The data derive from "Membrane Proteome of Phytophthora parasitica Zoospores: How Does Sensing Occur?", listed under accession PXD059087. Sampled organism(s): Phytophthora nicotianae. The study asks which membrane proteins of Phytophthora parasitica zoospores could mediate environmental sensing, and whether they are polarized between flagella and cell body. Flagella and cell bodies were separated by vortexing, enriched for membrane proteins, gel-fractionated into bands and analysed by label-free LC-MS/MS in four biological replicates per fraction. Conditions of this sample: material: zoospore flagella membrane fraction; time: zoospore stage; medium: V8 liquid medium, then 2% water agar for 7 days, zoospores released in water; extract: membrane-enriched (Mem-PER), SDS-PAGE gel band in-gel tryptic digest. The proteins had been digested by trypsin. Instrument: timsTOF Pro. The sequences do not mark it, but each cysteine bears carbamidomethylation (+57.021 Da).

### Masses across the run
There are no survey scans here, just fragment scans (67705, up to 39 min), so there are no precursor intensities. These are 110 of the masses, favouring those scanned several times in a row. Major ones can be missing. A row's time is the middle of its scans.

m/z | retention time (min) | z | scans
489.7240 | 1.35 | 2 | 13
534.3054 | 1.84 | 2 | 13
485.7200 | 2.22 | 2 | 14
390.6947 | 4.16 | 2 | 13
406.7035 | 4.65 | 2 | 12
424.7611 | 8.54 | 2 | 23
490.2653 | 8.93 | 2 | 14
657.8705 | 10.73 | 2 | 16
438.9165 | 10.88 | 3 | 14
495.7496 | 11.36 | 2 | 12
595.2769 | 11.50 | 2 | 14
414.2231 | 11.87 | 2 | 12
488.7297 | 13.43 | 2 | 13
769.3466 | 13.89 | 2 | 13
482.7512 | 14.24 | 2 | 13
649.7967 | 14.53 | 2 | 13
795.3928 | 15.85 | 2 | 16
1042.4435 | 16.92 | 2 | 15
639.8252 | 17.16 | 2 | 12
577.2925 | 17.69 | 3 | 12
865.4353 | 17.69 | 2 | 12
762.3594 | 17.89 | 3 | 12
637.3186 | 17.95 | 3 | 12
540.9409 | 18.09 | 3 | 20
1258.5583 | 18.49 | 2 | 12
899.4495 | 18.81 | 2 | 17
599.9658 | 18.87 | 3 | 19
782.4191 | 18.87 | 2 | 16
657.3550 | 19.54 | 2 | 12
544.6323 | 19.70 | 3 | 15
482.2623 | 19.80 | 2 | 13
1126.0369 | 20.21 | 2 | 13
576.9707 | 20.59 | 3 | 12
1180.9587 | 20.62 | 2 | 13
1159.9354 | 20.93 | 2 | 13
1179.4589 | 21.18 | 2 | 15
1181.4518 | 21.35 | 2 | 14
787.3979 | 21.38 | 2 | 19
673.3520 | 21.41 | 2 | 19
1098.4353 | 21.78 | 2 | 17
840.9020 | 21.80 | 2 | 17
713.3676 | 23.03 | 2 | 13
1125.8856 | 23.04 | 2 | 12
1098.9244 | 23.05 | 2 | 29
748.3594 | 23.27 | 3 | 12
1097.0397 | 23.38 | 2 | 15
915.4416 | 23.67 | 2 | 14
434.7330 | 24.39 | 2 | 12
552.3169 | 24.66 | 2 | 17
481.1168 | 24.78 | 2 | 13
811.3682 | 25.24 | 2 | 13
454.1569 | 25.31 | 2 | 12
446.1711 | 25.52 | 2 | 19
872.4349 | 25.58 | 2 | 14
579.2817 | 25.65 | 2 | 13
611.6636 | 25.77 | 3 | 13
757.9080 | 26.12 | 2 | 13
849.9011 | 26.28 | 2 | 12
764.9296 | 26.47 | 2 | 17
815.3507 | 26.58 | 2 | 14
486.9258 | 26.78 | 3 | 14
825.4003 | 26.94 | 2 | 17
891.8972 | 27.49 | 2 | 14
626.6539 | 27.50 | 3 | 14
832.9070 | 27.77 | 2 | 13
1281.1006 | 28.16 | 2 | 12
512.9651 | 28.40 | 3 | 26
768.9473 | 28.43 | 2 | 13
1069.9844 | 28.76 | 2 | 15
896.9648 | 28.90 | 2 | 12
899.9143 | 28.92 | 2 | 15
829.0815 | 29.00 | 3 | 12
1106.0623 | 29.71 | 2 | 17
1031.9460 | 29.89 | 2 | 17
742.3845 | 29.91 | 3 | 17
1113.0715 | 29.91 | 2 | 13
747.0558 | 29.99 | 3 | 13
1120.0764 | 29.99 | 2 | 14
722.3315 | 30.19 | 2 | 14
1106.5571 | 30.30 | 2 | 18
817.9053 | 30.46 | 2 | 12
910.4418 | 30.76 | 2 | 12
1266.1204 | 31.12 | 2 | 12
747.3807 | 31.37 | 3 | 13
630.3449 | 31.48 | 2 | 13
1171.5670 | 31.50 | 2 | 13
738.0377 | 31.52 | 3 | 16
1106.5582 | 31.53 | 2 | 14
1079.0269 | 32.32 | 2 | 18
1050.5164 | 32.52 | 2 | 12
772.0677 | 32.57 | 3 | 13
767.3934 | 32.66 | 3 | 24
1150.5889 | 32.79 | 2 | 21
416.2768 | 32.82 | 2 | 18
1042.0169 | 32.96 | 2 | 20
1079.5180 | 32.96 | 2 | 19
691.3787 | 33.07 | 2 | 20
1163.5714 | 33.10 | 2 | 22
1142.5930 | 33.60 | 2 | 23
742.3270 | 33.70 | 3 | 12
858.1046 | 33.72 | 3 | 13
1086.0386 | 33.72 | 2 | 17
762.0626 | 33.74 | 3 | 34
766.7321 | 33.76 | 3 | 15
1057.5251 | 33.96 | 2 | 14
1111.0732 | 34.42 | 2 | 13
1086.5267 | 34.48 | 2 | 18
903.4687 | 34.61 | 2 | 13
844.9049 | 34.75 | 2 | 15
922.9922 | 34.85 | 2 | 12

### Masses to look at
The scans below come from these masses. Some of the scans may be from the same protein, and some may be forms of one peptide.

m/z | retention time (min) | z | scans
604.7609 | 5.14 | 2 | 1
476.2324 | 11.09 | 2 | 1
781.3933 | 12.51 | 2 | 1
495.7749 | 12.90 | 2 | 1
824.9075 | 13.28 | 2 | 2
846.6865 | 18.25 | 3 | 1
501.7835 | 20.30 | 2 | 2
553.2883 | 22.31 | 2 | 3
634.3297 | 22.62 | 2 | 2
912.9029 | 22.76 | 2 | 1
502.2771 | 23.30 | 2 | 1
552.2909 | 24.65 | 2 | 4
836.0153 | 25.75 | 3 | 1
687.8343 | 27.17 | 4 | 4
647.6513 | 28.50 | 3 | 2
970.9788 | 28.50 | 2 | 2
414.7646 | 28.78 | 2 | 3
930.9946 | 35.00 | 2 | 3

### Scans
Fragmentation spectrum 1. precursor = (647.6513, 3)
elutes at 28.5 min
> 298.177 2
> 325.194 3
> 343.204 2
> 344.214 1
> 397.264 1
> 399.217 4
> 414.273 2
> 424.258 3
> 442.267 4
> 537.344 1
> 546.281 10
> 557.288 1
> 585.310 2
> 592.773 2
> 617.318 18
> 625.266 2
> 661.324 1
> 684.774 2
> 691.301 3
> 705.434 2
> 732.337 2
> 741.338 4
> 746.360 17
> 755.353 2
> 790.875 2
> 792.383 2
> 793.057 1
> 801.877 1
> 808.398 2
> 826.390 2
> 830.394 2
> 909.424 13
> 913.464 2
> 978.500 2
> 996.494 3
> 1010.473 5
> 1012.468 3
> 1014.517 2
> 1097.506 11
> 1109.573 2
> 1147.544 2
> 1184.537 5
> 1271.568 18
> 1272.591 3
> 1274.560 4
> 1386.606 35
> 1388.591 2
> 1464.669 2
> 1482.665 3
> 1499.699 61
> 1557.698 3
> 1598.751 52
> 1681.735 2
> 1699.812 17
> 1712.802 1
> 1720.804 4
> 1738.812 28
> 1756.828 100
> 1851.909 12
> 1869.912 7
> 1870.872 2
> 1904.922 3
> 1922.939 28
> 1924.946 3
Best match: ALGTVLDSSSTYEAFSHR
Estimated confidence: near certain, 99%
Labelled peaks:
m/z 343.204: b4
m/z 399.217: y3
m/z 414.273: a5
m/z 424.258: b5-H2O
m/z 442.267: b5
m/z 537.344: b6-H2O
m/z 546.281: y4
m/z 592.773: y10++
m/z 617.318: y5
m/z 741.338: y13-H2O++
m/z 746.360: y6
m/z 790.875: y14-H2O++
m/z 909.424: y7
m/z 913.464: b10-H2O
m/z 1010.473: y8
m/z 1014.517: b11-H2O
m/z 1097.506: y9
m/z 1184.537: y10
m/z 1271.568: y11
m/z 1386.606: y12
m/z 1482.665: y13-NH3
m/z 1499.699: y13
m/z 1598.751: y14
m/z 1699.812: y15
m/z 1738.812: y16-H2O
m/z 1756.828: y16
m/z 1851.909: y17-H2O
m/z 1869.912: y17

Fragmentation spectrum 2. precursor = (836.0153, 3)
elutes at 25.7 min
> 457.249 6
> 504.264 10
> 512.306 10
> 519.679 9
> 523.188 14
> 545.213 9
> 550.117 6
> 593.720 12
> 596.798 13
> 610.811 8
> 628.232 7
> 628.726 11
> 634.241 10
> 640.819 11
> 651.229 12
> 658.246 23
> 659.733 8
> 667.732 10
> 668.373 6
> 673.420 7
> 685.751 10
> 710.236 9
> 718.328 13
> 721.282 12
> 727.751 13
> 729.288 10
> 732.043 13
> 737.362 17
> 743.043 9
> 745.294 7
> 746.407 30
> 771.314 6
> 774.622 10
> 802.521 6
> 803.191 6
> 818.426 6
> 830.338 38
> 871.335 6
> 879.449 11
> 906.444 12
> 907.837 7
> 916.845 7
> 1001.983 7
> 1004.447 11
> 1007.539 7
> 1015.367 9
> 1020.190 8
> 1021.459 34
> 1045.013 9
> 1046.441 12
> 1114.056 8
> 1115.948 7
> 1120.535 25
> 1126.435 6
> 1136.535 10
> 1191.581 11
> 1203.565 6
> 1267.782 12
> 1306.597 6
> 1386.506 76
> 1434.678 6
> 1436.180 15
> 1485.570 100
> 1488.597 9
Best match: NADMHEDMQQDAVDCASQALEK
Estimated confidence: very likely, 90%
Labelled peaks:
m/z 658.246: b11++
m/z 746.407: y7
m/z 830.338: precursor-NH3+++
m/z 906.444: y8
m/z 907.837: b16-NH3++
m/z 1004.447: y9-NH3
m/z 1015.367: b18-NH3++
m/z 1021.459: y9
m/z 1115.948: b20++
m/z 1120.535: y10
m/z 1191.581: y11
m/z 1306.597: y12
m/z 1386.506: b12
m/z 1434.678: y13
m/z 1485.570: b13

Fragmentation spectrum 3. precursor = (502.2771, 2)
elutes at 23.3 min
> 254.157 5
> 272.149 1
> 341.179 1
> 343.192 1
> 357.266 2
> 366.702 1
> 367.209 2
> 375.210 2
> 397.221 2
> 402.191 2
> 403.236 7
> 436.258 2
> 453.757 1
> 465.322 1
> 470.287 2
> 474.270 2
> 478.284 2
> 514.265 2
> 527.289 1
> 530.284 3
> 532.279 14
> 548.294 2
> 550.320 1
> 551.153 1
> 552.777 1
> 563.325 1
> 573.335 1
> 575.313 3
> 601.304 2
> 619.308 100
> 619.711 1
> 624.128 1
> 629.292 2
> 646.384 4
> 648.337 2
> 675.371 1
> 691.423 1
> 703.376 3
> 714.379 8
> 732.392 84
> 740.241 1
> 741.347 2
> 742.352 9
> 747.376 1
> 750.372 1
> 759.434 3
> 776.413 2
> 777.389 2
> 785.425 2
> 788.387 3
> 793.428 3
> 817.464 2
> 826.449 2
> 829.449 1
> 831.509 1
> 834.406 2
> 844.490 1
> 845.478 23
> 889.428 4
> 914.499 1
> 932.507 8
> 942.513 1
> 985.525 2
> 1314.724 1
Best match: ASLLSEVQ(deam)R
Estimated confidence: near certain, 98%
Labelled peaks:
m/z 366.702: y6++
m/z 403.236: y3
m/z 514.265: y4-H2O
m/z 532.279: y4
m/z 601.304: y5-H2O
m/z 619.308: y5
m/z 714.379: y6-H2O
m/z 732.392: y6
m/z 829.449: b8
m/z 845.478: y7
m/z 914.499: y8-H2O
m/z 932.507: y8

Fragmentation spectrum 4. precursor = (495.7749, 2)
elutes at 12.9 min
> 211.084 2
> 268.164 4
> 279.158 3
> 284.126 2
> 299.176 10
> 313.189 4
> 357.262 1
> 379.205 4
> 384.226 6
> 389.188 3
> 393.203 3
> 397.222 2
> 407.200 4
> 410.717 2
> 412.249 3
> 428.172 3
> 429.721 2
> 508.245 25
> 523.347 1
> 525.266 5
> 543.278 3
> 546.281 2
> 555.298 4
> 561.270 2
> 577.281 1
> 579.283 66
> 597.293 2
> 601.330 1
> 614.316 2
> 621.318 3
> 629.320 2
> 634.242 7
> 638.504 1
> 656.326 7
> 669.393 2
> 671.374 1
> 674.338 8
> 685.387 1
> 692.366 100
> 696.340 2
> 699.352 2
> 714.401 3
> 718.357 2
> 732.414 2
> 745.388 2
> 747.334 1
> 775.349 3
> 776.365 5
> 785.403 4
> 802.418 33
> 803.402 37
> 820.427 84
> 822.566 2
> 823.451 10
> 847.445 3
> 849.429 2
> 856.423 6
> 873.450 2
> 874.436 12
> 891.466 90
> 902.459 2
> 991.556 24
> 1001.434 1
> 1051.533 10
Best match: VAQLATEMK
Estimated confidence: very likely, 90%
Labelled peaks:
m/z 299.176: b3
m/z 313.189: internal-AQL
m/z 384.226: internal-AQLA
m/z 389.188: y3-H2O
m/z 407.200: y3
m/z 410.717: y7++
m/z 508.245: y4
m/z 561.270: y5-H2O
m/z 579.283: y5
m/z 692.366: y6
m/z 802.418: y7-H2O
m/z 803.402: y7-NH3
m/z 820.427: y7
m/z 873.450: y8-H2O
m/z 874.436: y8-NH3
m/z 891.466: y8

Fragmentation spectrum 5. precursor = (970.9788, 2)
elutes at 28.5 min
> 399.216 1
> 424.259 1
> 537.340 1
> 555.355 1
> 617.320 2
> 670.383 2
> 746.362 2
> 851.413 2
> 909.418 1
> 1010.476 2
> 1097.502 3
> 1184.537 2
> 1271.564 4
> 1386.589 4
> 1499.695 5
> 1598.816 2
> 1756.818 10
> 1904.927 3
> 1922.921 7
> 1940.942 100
Same neutral mass as scan 1, in a different charge state and at about the same time. Recurring here: scan 1's y7, y8, y9, y10, y11, y12, y13 and y16.
Best match: ALGTVLDSSSTYEAFSHR
Estimated confidence: near certain, 99%
Labelled peaks:
m/z 399.216: y3
m/z 424.259: b5-H2O
m/z 537.340: b6-H2O
m/z 555.355: b6
m/z 617.320: y5
m/z 670.383: b7
m/z 746.362: y6
m/z 909.418: y7
m/z 1010.476: y8
m/z 1097.502: y9
m/z 1184.537: y10
m/z 1271.564: y11
m/z 1386.589: y12
m/z 1499.695: y13
m/z 1756.818: y16
m/z 1940.942: precursor

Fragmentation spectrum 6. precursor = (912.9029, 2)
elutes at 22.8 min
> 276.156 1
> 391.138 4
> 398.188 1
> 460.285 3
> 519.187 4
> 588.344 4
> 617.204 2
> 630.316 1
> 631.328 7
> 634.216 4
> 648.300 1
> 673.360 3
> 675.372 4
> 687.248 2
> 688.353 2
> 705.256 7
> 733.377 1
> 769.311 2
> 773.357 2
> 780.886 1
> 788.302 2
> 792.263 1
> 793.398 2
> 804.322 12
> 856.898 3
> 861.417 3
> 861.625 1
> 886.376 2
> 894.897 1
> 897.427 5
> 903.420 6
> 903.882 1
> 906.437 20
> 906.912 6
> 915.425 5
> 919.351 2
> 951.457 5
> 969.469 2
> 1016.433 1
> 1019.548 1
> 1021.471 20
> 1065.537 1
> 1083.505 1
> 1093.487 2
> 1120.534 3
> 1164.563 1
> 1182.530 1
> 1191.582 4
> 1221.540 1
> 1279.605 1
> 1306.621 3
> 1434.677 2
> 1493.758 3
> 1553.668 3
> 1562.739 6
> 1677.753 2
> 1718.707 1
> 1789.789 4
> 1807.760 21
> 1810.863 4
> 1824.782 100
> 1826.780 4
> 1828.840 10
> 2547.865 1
Relative to scan 2, this peptide measures about 681.23 Da lighter. The peaks in common include scan 2's y8, y9, y10, y11, y12 and y13. Moved by the same mass: that scan's b13 to 804.322 (b7 here).
Best match: DM(ox)QQDAVDCASQALEK
Estimated confidence: very likely, 90%
Labelled peaks:
m/z 276.156: y2
m/z 391.138: b3
m/z 460.285: y4
m/z 519.187: b4
m/z 588.344: y5
m/z 634.216: b5
m/z 675.372: y6
m/z 687.248: b6-H2O
m/z 705.256: b6
m/z 773.357: y14-NH3++
m/z 804.322: b7
m/z 903.882: precursor-H2O++
m/z 906.437: y8
m/z 919.351: b8
m/z 1021.471: y9
m/z 1120.534: y10
m/z 1191.582: y11
m/z 1306.621: y12
m/z 1434.677: y13
m/z 1562.739: y14
m/z 1824.782: precursor

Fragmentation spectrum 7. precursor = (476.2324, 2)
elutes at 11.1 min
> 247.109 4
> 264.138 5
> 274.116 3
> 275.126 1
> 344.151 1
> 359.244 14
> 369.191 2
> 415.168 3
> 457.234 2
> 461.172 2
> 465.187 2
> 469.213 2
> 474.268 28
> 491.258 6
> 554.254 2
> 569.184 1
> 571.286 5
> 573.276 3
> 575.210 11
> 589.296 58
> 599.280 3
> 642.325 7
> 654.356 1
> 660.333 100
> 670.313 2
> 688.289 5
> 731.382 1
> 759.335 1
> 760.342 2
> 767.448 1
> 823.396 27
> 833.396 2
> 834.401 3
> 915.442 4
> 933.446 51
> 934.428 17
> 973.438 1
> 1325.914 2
Best match: QYADDLAR
Estimated confidence: near certain, 99%
Labelled peaks:
m/z 264.138: a2
m/z 274.116: b2-H2O
m/z 359.244: y3
m/z 461.172: b4-NH3
m/z 474.268: y4
m/z 571.286: y5-H2O
m/z 575.210: b5-H2O
m/z 589.296: y5
m/z 642.325: y6-H2O
m/z 660.333: y6
m/z 688.289: b6-H2O
m/z 759.335: b7-H2O
m/z 823.396: y7

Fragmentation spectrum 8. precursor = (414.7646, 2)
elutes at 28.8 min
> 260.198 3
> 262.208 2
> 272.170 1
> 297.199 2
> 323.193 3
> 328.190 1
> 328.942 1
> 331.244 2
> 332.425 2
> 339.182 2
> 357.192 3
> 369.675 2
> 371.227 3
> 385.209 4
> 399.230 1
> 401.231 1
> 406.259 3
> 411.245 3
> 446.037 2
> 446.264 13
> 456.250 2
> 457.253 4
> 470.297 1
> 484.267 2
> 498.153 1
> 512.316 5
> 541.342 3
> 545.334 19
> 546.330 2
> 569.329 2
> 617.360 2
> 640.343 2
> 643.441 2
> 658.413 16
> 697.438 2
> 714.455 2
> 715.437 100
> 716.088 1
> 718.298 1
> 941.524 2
Best match: LGLVDALK
Estimated confidence: near certain, 99%
Labelled peaks:
m/z 260.198: y2
m/z 328.190: internal-LVD
m/z 385.209: internal-GLVD
m/z 446.264: y4
m/z 545.334: y5
m/z 569.329: b6
m/z 658.413: y6
m/z 697.438: y7-H2O
m/z 715.437: y7

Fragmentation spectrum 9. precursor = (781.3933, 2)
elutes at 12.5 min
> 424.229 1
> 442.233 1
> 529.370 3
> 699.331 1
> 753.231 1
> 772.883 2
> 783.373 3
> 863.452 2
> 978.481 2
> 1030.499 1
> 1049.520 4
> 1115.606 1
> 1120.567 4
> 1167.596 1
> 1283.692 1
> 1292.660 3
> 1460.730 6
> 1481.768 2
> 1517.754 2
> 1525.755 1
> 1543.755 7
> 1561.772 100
Best match: TPATAAADSSTGSSLPK
Estimated confidence: very likely, 90%
Labelled peaks:
m/z 442.233: b5
m/z 699.331: b8
m/z 772.883: precursor-NH3++
m/z 863.452: y9
m/z 978.481: y10
m/z 1049.520: y11
m/z 1120.567: y12
m/z 1460.730: y16
m/z 1561.772: precursor

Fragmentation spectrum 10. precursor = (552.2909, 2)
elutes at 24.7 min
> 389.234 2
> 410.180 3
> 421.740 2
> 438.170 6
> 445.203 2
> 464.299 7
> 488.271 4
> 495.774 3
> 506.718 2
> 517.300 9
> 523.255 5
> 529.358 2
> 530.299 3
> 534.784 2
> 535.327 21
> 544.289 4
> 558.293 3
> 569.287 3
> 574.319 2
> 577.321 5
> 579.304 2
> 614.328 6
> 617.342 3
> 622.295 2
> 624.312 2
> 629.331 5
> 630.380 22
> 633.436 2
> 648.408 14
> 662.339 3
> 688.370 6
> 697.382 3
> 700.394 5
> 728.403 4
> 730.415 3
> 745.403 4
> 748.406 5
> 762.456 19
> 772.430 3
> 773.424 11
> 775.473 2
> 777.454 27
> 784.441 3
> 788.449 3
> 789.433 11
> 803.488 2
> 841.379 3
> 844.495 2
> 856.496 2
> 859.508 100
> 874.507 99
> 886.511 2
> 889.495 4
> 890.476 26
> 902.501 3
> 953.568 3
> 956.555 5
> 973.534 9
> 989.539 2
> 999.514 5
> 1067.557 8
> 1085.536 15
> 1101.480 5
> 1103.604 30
Best match: NDPFIEAAVK
Estimated confidence: near certain, 99%
Labelled peaks:
m/z 389.234: y7++
m/z 517.300: y5
m/z 558.293: internal-PFIEA
m/z 629.331: internal-PFIEAA
m/z 630.380: y6
m/z 777.454: y7
m/z 841.379: b8-NH3
m/z 856.496: y8-H2O
m/z 874.507: y8
m/z 989.539: y9

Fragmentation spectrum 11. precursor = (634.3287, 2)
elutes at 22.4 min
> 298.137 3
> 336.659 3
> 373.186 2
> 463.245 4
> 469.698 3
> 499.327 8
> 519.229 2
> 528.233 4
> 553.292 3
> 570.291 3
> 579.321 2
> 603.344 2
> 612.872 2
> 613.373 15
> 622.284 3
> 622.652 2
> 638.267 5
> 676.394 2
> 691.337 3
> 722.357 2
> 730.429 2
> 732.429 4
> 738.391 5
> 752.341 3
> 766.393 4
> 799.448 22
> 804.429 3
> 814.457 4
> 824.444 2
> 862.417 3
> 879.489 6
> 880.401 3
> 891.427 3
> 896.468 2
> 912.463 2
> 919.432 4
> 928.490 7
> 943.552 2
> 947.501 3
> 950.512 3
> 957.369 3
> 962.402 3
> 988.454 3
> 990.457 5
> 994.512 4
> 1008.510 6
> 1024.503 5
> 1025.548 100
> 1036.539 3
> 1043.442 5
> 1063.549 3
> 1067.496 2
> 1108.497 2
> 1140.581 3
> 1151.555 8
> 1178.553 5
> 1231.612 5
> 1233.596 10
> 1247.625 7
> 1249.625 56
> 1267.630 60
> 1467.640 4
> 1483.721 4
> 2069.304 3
Best match: QNPEWNPAALK
Estimated confidence: near certain, 99%
Labelled peaks:
m/z 499.327: y5
m/z 570.291: y10++
m/z 613.373: y6
m/z 638.267: b5-NH3
m/z 799.448: y7
m/z 928.490: y8
m/z 990.457: b9-H2O
m/z 1008.510: y9-NH3
m/z 1025.548: y9

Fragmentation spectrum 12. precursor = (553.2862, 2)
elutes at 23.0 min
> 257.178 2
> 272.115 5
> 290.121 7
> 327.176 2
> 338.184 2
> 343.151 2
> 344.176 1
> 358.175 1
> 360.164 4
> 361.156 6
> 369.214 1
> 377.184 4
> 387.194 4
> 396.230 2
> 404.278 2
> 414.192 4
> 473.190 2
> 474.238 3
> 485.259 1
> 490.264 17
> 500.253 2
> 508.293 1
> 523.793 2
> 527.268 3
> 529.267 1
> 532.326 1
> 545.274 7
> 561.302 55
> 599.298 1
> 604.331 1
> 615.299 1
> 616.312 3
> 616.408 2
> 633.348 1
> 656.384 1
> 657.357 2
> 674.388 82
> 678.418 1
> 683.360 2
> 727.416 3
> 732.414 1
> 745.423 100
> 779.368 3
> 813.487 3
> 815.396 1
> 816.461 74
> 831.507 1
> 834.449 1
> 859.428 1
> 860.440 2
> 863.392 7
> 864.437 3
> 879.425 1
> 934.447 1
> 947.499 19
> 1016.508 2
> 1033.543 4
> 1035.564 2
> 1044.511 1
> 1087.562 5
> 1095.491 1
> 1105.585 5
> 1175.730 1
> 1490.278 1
Best match: ASMAALALSDR
Estimated confidence: near certain, 99%
Labelled peaks:
m/z 290.121: b3
m/z 361.156: b4
m/z 377.184: y3
m/z 490.264: y4
m/z 527.268: b6-H2O
m/z 545.274: b6
m/z 561.302: y5
m/z 616.312: b7
m/z 656.384: y6-H2O
m/z 657.357: y6-NH3
m/z 674.388: y6
m/z 727.416: y7-H2O
m/z 745.423: y7
m/z 816.461: y8
m/z 947.499: y9
m/z 1016.508: y10-H2O

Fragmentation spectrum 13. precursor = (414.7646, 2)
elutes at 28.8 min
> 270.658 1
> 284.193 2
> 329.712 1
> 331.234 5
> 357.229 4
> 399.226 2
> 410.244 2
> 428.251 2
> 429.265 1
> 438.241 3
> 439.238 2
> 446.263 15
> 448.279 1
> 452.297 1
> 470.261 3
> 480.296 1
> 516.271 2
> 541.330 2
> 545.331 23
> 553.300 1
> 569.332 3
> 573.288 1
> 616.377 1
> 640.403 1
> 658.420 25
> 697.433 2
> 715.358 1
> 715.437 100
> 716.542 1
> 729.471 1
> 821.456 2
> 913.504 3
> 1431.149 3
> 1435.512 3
The same precursor as scan 8 and at about the same time. Recurring here: that scan's b6, y4, y5, y6 and y7.
Best match: LGLVDALK
Estimated confidence: near certain, 99%
Labelled peaks:
m/z 329.712: y6++
m/z 331.234: y3
m/z 399.226: internal-LVDA
m/z 428.251: y4-H2O
m/z 446.263: y4
m/z 545.331: y5
m/z 569.332: b6
m/z 640.403: y6-H2O
m/z 658.420: y6
m/z 697.433: y7-H2O
m/z 715.437: y7

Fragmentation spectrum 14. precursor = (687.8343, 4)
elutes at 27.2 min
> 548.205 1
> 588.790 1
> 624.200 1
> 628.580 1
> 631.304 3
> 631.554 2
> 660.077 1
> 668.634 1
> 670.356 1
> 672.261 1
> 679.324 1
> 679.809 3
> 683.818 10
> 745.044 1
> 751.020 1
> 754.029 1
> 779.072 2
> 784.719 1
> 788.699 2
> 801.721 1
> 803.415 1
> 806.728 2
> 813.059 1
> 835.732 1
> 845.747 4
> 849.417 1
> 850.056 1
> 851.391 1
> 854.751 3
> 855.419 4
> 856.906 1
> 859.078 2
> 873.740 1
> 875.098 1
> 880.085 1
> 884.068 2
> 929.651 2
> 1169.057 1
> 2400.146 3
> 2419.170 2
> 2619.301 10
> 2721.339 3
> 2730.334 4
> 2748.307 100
Best match: none found

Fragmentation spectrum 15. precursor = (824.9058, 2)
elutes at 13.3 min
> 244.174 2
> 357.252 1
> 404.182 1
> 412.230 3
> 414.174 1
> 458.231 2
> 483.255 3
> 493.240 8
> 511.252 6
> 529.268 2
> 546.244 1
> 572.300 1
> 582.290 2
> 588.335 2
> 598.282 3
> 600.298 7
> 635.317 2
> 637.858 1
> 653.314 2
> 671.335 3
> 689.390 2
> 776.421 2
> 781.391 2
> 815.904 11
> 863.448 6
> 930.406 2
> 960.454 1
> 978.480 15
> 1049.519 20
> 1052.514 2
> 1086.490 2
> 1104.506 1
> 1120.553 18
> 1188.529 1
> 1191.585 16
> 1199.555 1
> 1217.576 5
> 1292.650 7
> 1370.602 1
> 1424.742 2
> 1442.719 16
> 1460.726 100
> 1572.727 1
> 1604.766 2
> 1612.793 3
Compared with scan 9, this peptide measures about 87.03 Da heavier. Recurring here: scan 9's y9, y10, y11, y12 and y16. Moved by the same mass: that scan's b5 to 529.268 (b6 here).
Best match: STPATAAADSSTGSSLPK
Estimated confidence: near certain, 99%
Labelled peaks:
m/z 357.252: y3
m/z 458.231: b5
m/z 483.255: internal-PATAAA
m/z 511.252: b6-H2O
m/z 529.268: b6
m/z 582.290: b7-H2O
m/z 588.335: y6
m/z 600.298: b7
m/z 653.314: b8-H2O
m/z 671.335: b8
m/z 689.390: y7
m/z 776.421: y8
m/z 781.391: y17++
m/z 815.904: precursor-H2O++
m/z 863.448: y9
m/z 960.454: y10-H2O
m/z 978.480: y10
m/z 1049.519: y11
m/z 1120.553: y12
m/z 1191.585: y13
m/z 1292.650: y14
m/z 1442.719: y16-H2O
m/z 1460.726: y16

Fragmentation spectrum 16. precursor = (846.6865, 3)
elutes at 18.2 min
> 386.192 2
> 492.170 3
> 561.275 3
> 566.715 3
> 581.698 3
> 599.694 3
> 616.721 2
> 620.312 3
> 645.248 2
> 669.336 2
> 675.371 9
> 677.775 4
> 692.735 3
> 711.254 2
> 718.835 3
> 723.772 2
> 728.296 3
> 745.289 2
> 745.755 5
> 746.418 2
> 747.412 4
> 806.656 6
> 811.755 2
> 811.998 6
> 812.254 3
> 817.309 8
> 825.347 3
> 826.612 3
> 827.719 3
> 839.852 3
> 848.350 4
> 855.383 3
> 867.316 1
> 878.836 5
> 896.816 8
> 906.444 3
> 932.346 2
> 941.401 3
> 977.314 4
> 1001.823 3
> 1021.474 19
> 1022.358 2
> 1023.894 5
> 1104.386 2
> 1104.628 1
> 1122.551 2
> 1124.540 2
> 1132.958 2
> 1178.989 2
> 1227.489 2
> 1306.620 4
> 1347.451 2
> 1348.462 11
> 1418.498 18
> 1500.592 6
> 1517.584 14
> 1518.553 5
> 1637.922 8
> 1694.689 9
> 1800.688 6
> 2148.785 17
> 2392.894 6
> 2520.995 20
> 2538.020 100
Relative to scan 2, the neutral mass is about 32.01 Da heavier. The peaks in common include scan 2's y7, y8, y9 and y12. Shifted by that mass: that scan's b12 to 1418.498, b13 to 1517.584.
Best match: NADM(ox)HEDM(ox)QQDAVDCASQALEK
Estimated confidence: very likely, 90%
Labelled peaks:
m/z 616.721: b10++
m/z 675.371: y6
m/z 746.418: y7
m/z 812.254: b7-NH3
m/z 825.347: precursor-CH4SO+++
m/z 855.383: y15++
m/z 896.816: b15++
m/z 906.444: y8
m/z 932.346: b16++
m/z 1021.474: y9
m/z 1104.386: b9
m/z 1306.620: y12
m/z 1347.451: b11
m/z 1418.498: b12
m/z 1517.584: b13

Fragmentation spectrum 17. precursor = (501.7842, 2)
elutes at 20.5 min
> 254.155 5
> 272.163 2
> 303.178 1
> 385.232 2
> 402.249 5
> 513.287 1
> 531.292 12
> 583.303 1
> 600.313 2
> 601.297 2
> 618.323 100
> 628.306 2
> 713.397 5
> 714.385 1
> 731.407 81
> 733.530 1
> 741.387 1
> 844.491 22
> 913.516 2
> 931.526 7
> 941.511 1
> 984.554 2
Against scan 3, this peptide measures about 0.99 Da lighter. Shifted by that mass: that scan's y3 to 402.249, y4 to 531.292, y5 to 618.323, y6 to 731.407, y7 to 844.491.
Best match: ASLLSEVQR
Estimated confidence: near certain, 99%
Labelled peaks:
m/z 254.155: b3-H2O
m/z 272.163: b3
m/z 303.178: y2
m/z 402.249: y3
m/z 513.287: y4-H2O
m/z 531.292: y4
m/z 600.313: y5-H2O
m/z 601.297: y5-NH3
m/z 618.323: y5
m/z 713.397: y6-H2O
m/z 714.385: y6-NH3
m/z 731.407: y6
m/z 844.491: y7
m/z 913.516: y8-H2O
m/z 931.526: y8

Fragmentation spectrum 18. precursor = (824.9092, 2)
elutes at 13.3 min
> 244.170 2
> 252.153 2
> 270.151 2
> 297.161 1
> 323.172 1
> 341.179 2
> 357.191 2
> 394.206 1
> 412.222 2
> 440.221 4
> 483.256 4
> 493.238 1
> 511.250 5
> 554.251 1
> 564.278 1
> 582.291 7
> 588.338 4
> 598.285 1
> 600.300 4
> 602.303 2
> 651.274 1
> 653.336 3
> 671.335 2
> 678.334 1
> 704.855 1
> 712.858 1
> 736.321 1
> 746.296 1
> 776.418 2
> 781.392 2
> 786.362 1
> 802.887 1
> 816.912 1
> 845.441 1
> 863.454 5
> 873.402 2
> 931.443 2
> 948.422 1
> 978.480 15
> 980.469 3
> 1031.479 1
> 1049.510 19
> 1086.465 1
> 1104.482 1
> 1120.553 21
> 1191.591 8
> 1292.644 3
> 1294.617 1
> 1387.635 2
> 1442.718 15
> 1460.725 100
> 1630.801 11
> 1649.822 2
The same precursor as scan 15 and at about the same time. Shared peaks include scan 15's y9, y10, y11, y12, y13, y14, y16 and y17++.
Best match: STPATAAADSSTGSSLPK
Estimated confidence: near certain, 99%
Labelled peaks:
m/z 244.170: y2
m/z 412.222: internal-PATAA
m/z 440.221: b5-H2O
m/z 483.256: internal-PATAAA
m/z 511.250: b6-H2O
m/z 582.291: b7-H2O
m/z 588.338: y6
m/z 600.300: b7
m/z 653.336: b8-H2O
m/z 671.335: b8
m/z 776.418: y8
m/z 781.392: y17++
m/z 786.362: b9
m/z 845.441: y9-H2O
m/z 863.454: y9
m/z 873.402: b10
m/z 978.480: y10
m/z 1049.510: y11
m/z 1120.553: y12
m/z 1191.591: y13
m/z 1292.644: y14
m/z 1387.635: b16-H2O
m/z 1442.718: y16-H2O
m/z 1460.725: y16

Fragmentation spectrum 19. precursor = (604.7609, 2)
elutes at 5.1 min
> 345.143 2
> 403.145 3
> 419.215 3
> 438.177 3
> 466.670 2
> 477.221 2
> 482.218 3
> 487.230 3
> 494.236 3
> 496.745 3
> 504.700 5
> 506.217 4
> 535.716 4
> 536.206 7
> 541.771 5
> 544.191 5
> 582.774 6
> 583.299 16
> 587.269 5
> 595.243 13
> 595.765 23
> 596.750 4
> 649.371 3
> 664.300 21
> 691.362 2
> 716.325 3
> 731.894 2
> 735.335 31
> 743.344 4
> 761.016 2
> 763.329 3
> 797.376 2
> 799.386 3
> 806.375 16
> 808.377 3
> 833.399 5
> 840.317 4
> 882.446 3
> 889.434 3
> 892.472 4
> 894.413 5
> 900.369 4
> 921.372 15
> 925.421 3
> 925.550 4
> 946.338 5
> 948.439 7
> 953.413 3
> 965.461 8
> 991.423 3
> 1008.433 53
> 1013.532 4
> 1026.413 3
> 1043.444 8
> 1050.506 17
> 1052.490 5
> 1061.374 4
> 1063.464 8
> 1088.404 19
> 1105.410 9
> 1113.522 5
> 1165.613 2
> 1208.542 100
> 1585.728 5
Best match: AESDAAAAEMDK
Estimated confidence: very likely, 90%
Labelled peaks:
m/z 345.143: internal-SDAA
m/z 403.145: b4
m/z 664.300: y6
m/z 735.335: y7
m/z 806.375: y8
m/z 1008.433: y10

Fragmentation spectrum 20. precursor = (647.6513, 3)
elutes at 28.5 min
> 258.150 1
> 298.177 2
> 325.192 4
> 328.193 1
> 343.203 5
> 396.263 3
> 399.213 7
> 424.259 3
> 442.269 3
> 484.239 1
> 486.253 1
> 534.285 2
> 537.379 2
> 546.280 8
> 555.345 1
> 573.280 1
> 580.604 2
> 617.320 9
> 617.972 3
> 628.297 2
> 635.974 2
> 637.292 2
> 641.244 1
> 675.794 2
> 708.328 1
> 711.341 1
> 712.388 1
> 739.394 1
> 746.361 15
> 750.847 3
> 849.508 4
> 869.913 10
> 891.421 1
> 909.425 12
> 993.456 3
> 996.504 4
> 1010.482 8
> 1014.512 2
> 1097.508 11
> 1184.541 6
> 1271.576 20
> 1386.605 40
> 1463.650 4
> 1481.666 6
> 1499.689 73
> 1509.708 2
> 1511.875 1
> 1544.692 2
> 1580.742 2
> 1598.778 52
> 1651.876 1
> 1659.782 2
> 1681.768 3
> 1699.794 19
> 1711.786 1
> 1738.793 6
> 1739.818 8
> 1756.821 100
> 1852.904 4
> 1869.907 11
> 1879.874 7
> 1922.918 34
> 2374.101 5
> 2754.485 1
The same precursor as scan 1 and at about the same time. Recurring here: scan 1's y10, y11, y12, y13, y14, y15, y16 and y17.
Best match: ALGTVLDSSSTYEAFSHR
Estimated confidence: near certain, 99%
Labelled peaks:
m/z 325.192: b4-H2O
m/z 343.203: b4
m/z 399.213: y3
m/z 424.259: b5-H2O
m/z 442.269: b5
m/z 546.280: y4
m/z 555.345: b6
m/z 617.320: y5
m/z 739.394: b8-H2O
m/z 746.361: y6
m/z 869.913: y16-H2O++
m/z 891.421: y7-H2O
m/z 909.425: y7
m/z 993.456: y8-NH3
m/z 1010.482: y8
m/z 1014.512: b11-H2O
m/z 1097.508: y9
m/z 1184.541: y10
m/z 1271.576: y11
m/z 1386.605: y12
m/z 1481.666: y13-H2O
m/z 1499.689: y13
m/z 1580.742: y14-H2O
m/z 1598.778: y14
m/z 1681.768: y15-H2O
m/z 1699.794: y15
m/z 1738.793: y16-H2O
m/z 1739.818: y16-NH3
m/z 1756.821: y16
m/z 1852.904: y17-NH3
m/z 1869.907: y17

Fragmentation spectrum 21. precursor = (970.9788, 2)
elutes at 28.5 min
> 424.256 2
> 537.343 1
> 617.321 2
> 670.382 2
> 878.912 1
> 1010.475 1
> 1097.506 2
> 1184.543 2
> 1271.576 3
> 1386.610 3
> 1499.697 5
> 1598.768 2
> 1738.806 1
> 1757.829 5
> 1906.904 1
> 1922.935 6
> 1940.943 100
The same precursor as scan 5 and at about the same time. Recurring here: that scan's b7, y5, y8, y9, y10, y11, y12 and y13.
Best match: ALGTVLDSSSTYEAFSHR
Estimated confidence: near certain, 99%
Labelled peaks:
m/z 424.256: b5-H2O
m/z 537.343: b6-H2O
m/z 617.321: y5
m/z 670.382: b7
m/z 878.912: y16++
m/z 1010.475: y8
m/z 1097.506: y9
m/z 1184.543: y10
m/z 1271.576: y11
m/z 1386.610: y12
m/z 1499.697: y13
m/z 1598.768: y14
m/z 1738.806: y16-H2O
m/z 1940.943: precursor

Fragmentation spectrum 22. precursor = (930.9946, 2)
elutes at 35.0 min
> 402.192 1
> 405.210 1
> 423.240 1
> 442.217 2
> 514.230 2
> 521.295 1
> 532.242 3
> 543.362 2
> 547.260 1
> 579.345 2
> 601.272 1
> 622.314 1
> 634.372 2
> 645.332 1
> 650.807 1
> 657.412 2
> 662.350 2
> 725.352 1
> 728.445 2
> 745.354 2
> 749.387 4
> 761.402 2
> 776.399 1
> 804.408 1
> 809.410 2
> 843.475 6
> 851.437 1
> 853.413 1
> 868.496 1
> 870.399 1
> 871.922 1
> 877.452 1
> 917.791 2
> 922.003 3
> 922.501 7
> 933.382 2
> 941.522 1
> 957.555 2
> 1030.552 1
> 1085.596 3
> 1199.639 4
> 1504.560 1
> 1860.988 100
Best match: QYLSGLNELDANALAIR
Estimated confidence: very likely, 90%
Labelled peaks:
m/z 405.210: b3
m/z 532.242: b5-NH3
m/z 543.362: y5
m/z 645.332: b6-NH3
m/z 657.412: y6
m/z 662.350: b6
m/z 728.445: y7
m/z 776.399: b7
m/z 843.475: y8
m/z 922.003: precursor-H2O++
m/z 922.501: precursor-H2O++ iso1
m/z 1085.596: y10
m/z 1199.639: y11
m/z 1860.988: precursor

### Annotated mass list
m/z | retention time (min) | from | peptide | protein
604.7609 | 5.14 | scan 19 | AESDAAAAEMDK | MICOS complex subunit MIC60 (W2LN13)
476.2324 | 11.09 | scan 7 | QYADDLAR | MICOS complex subunit MIC60 (W2LN13)
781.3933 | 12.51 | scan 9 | TPATAAADSSTGSSLPK | MICOS complex subunit MIC60 (W2LN13)
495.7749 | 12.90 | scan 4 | VAQLATEMK | MICOS complex subunit MIC60 (W2LN13)
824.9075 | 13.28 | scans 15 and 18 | STPATAAADSSTGSSLPK | MICOS complex subunit MIC60 (W2LN13)
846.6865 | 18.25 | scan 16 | NADM(ox)HEDM(ox)QQDAVDCASQALEK | Dynein light chain 2 (A0A0W8DHR3)
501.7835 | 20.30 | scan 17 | ASLLSEVQR | MICOS complex subunit MIC60 (W2LN13)
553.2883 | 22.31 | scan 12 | ASMAALALSDR | MICOS complex subunit MIC60 (W2LN13)
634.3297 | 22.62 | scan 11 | QNPEWNPAALK | MICOS complex subunit MIC60 (W2LN13)
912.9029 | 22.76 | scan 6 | DM(ox)QQDAVDCASQALEK | Dynein light chain 2 (A0A0W8DHR3)
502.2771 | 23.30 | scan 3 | ASLLSEVQ(deam)R | MICOS complex subunit MIC60 (W2LN13)
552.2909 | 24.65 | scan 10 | NDPFIEAAVK | MICOS complex subunit MIC60 (W2LN13)
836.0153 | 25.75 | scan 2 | NADMHEDMQQDAVDCASQALEK | Dynein light chain 2 (A0A0W8DHR3)
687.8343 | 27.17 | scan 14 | unknown | -
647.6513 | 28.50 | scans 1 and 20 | ALGTVLDSSSTYEAFSHR | MICOS complex subunit MIC60 (W2LN13)
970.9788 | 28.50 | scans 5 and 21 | ALGTVLDSSSTYEAFSHR | MICOS complex subunit MIC60 (W2LN13)
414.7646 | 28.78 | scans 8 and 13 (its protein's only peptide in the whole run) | LGLVDALK | Dynein heavy chain (W2GG16) (rests on one peptide)
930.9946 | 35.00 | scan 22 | QYLSGLNELDANALAIR | MICOS complex subunit MIC60 (W2LN13)

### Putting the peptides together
- Scans 1, 3, 4, 5, 7, 9, 10, 11, 12, 15, 17, 18, 19, 20, 21 and 22: 11 peptides of MICOS complex subunit MIC60 (L917_04172, W2LN13). These scans cover residues 53-70, 89-99, 331-368, 433-440, 447-455, 503-520, 524-534 and 554-563 of its 694 residues.
- Scans 2, 6 and 16: 2 peptides of Dynein light chain 2 (AM587_10014081, A0A0W8DHR3). These scans cover residues 777-798 of its 856 residues.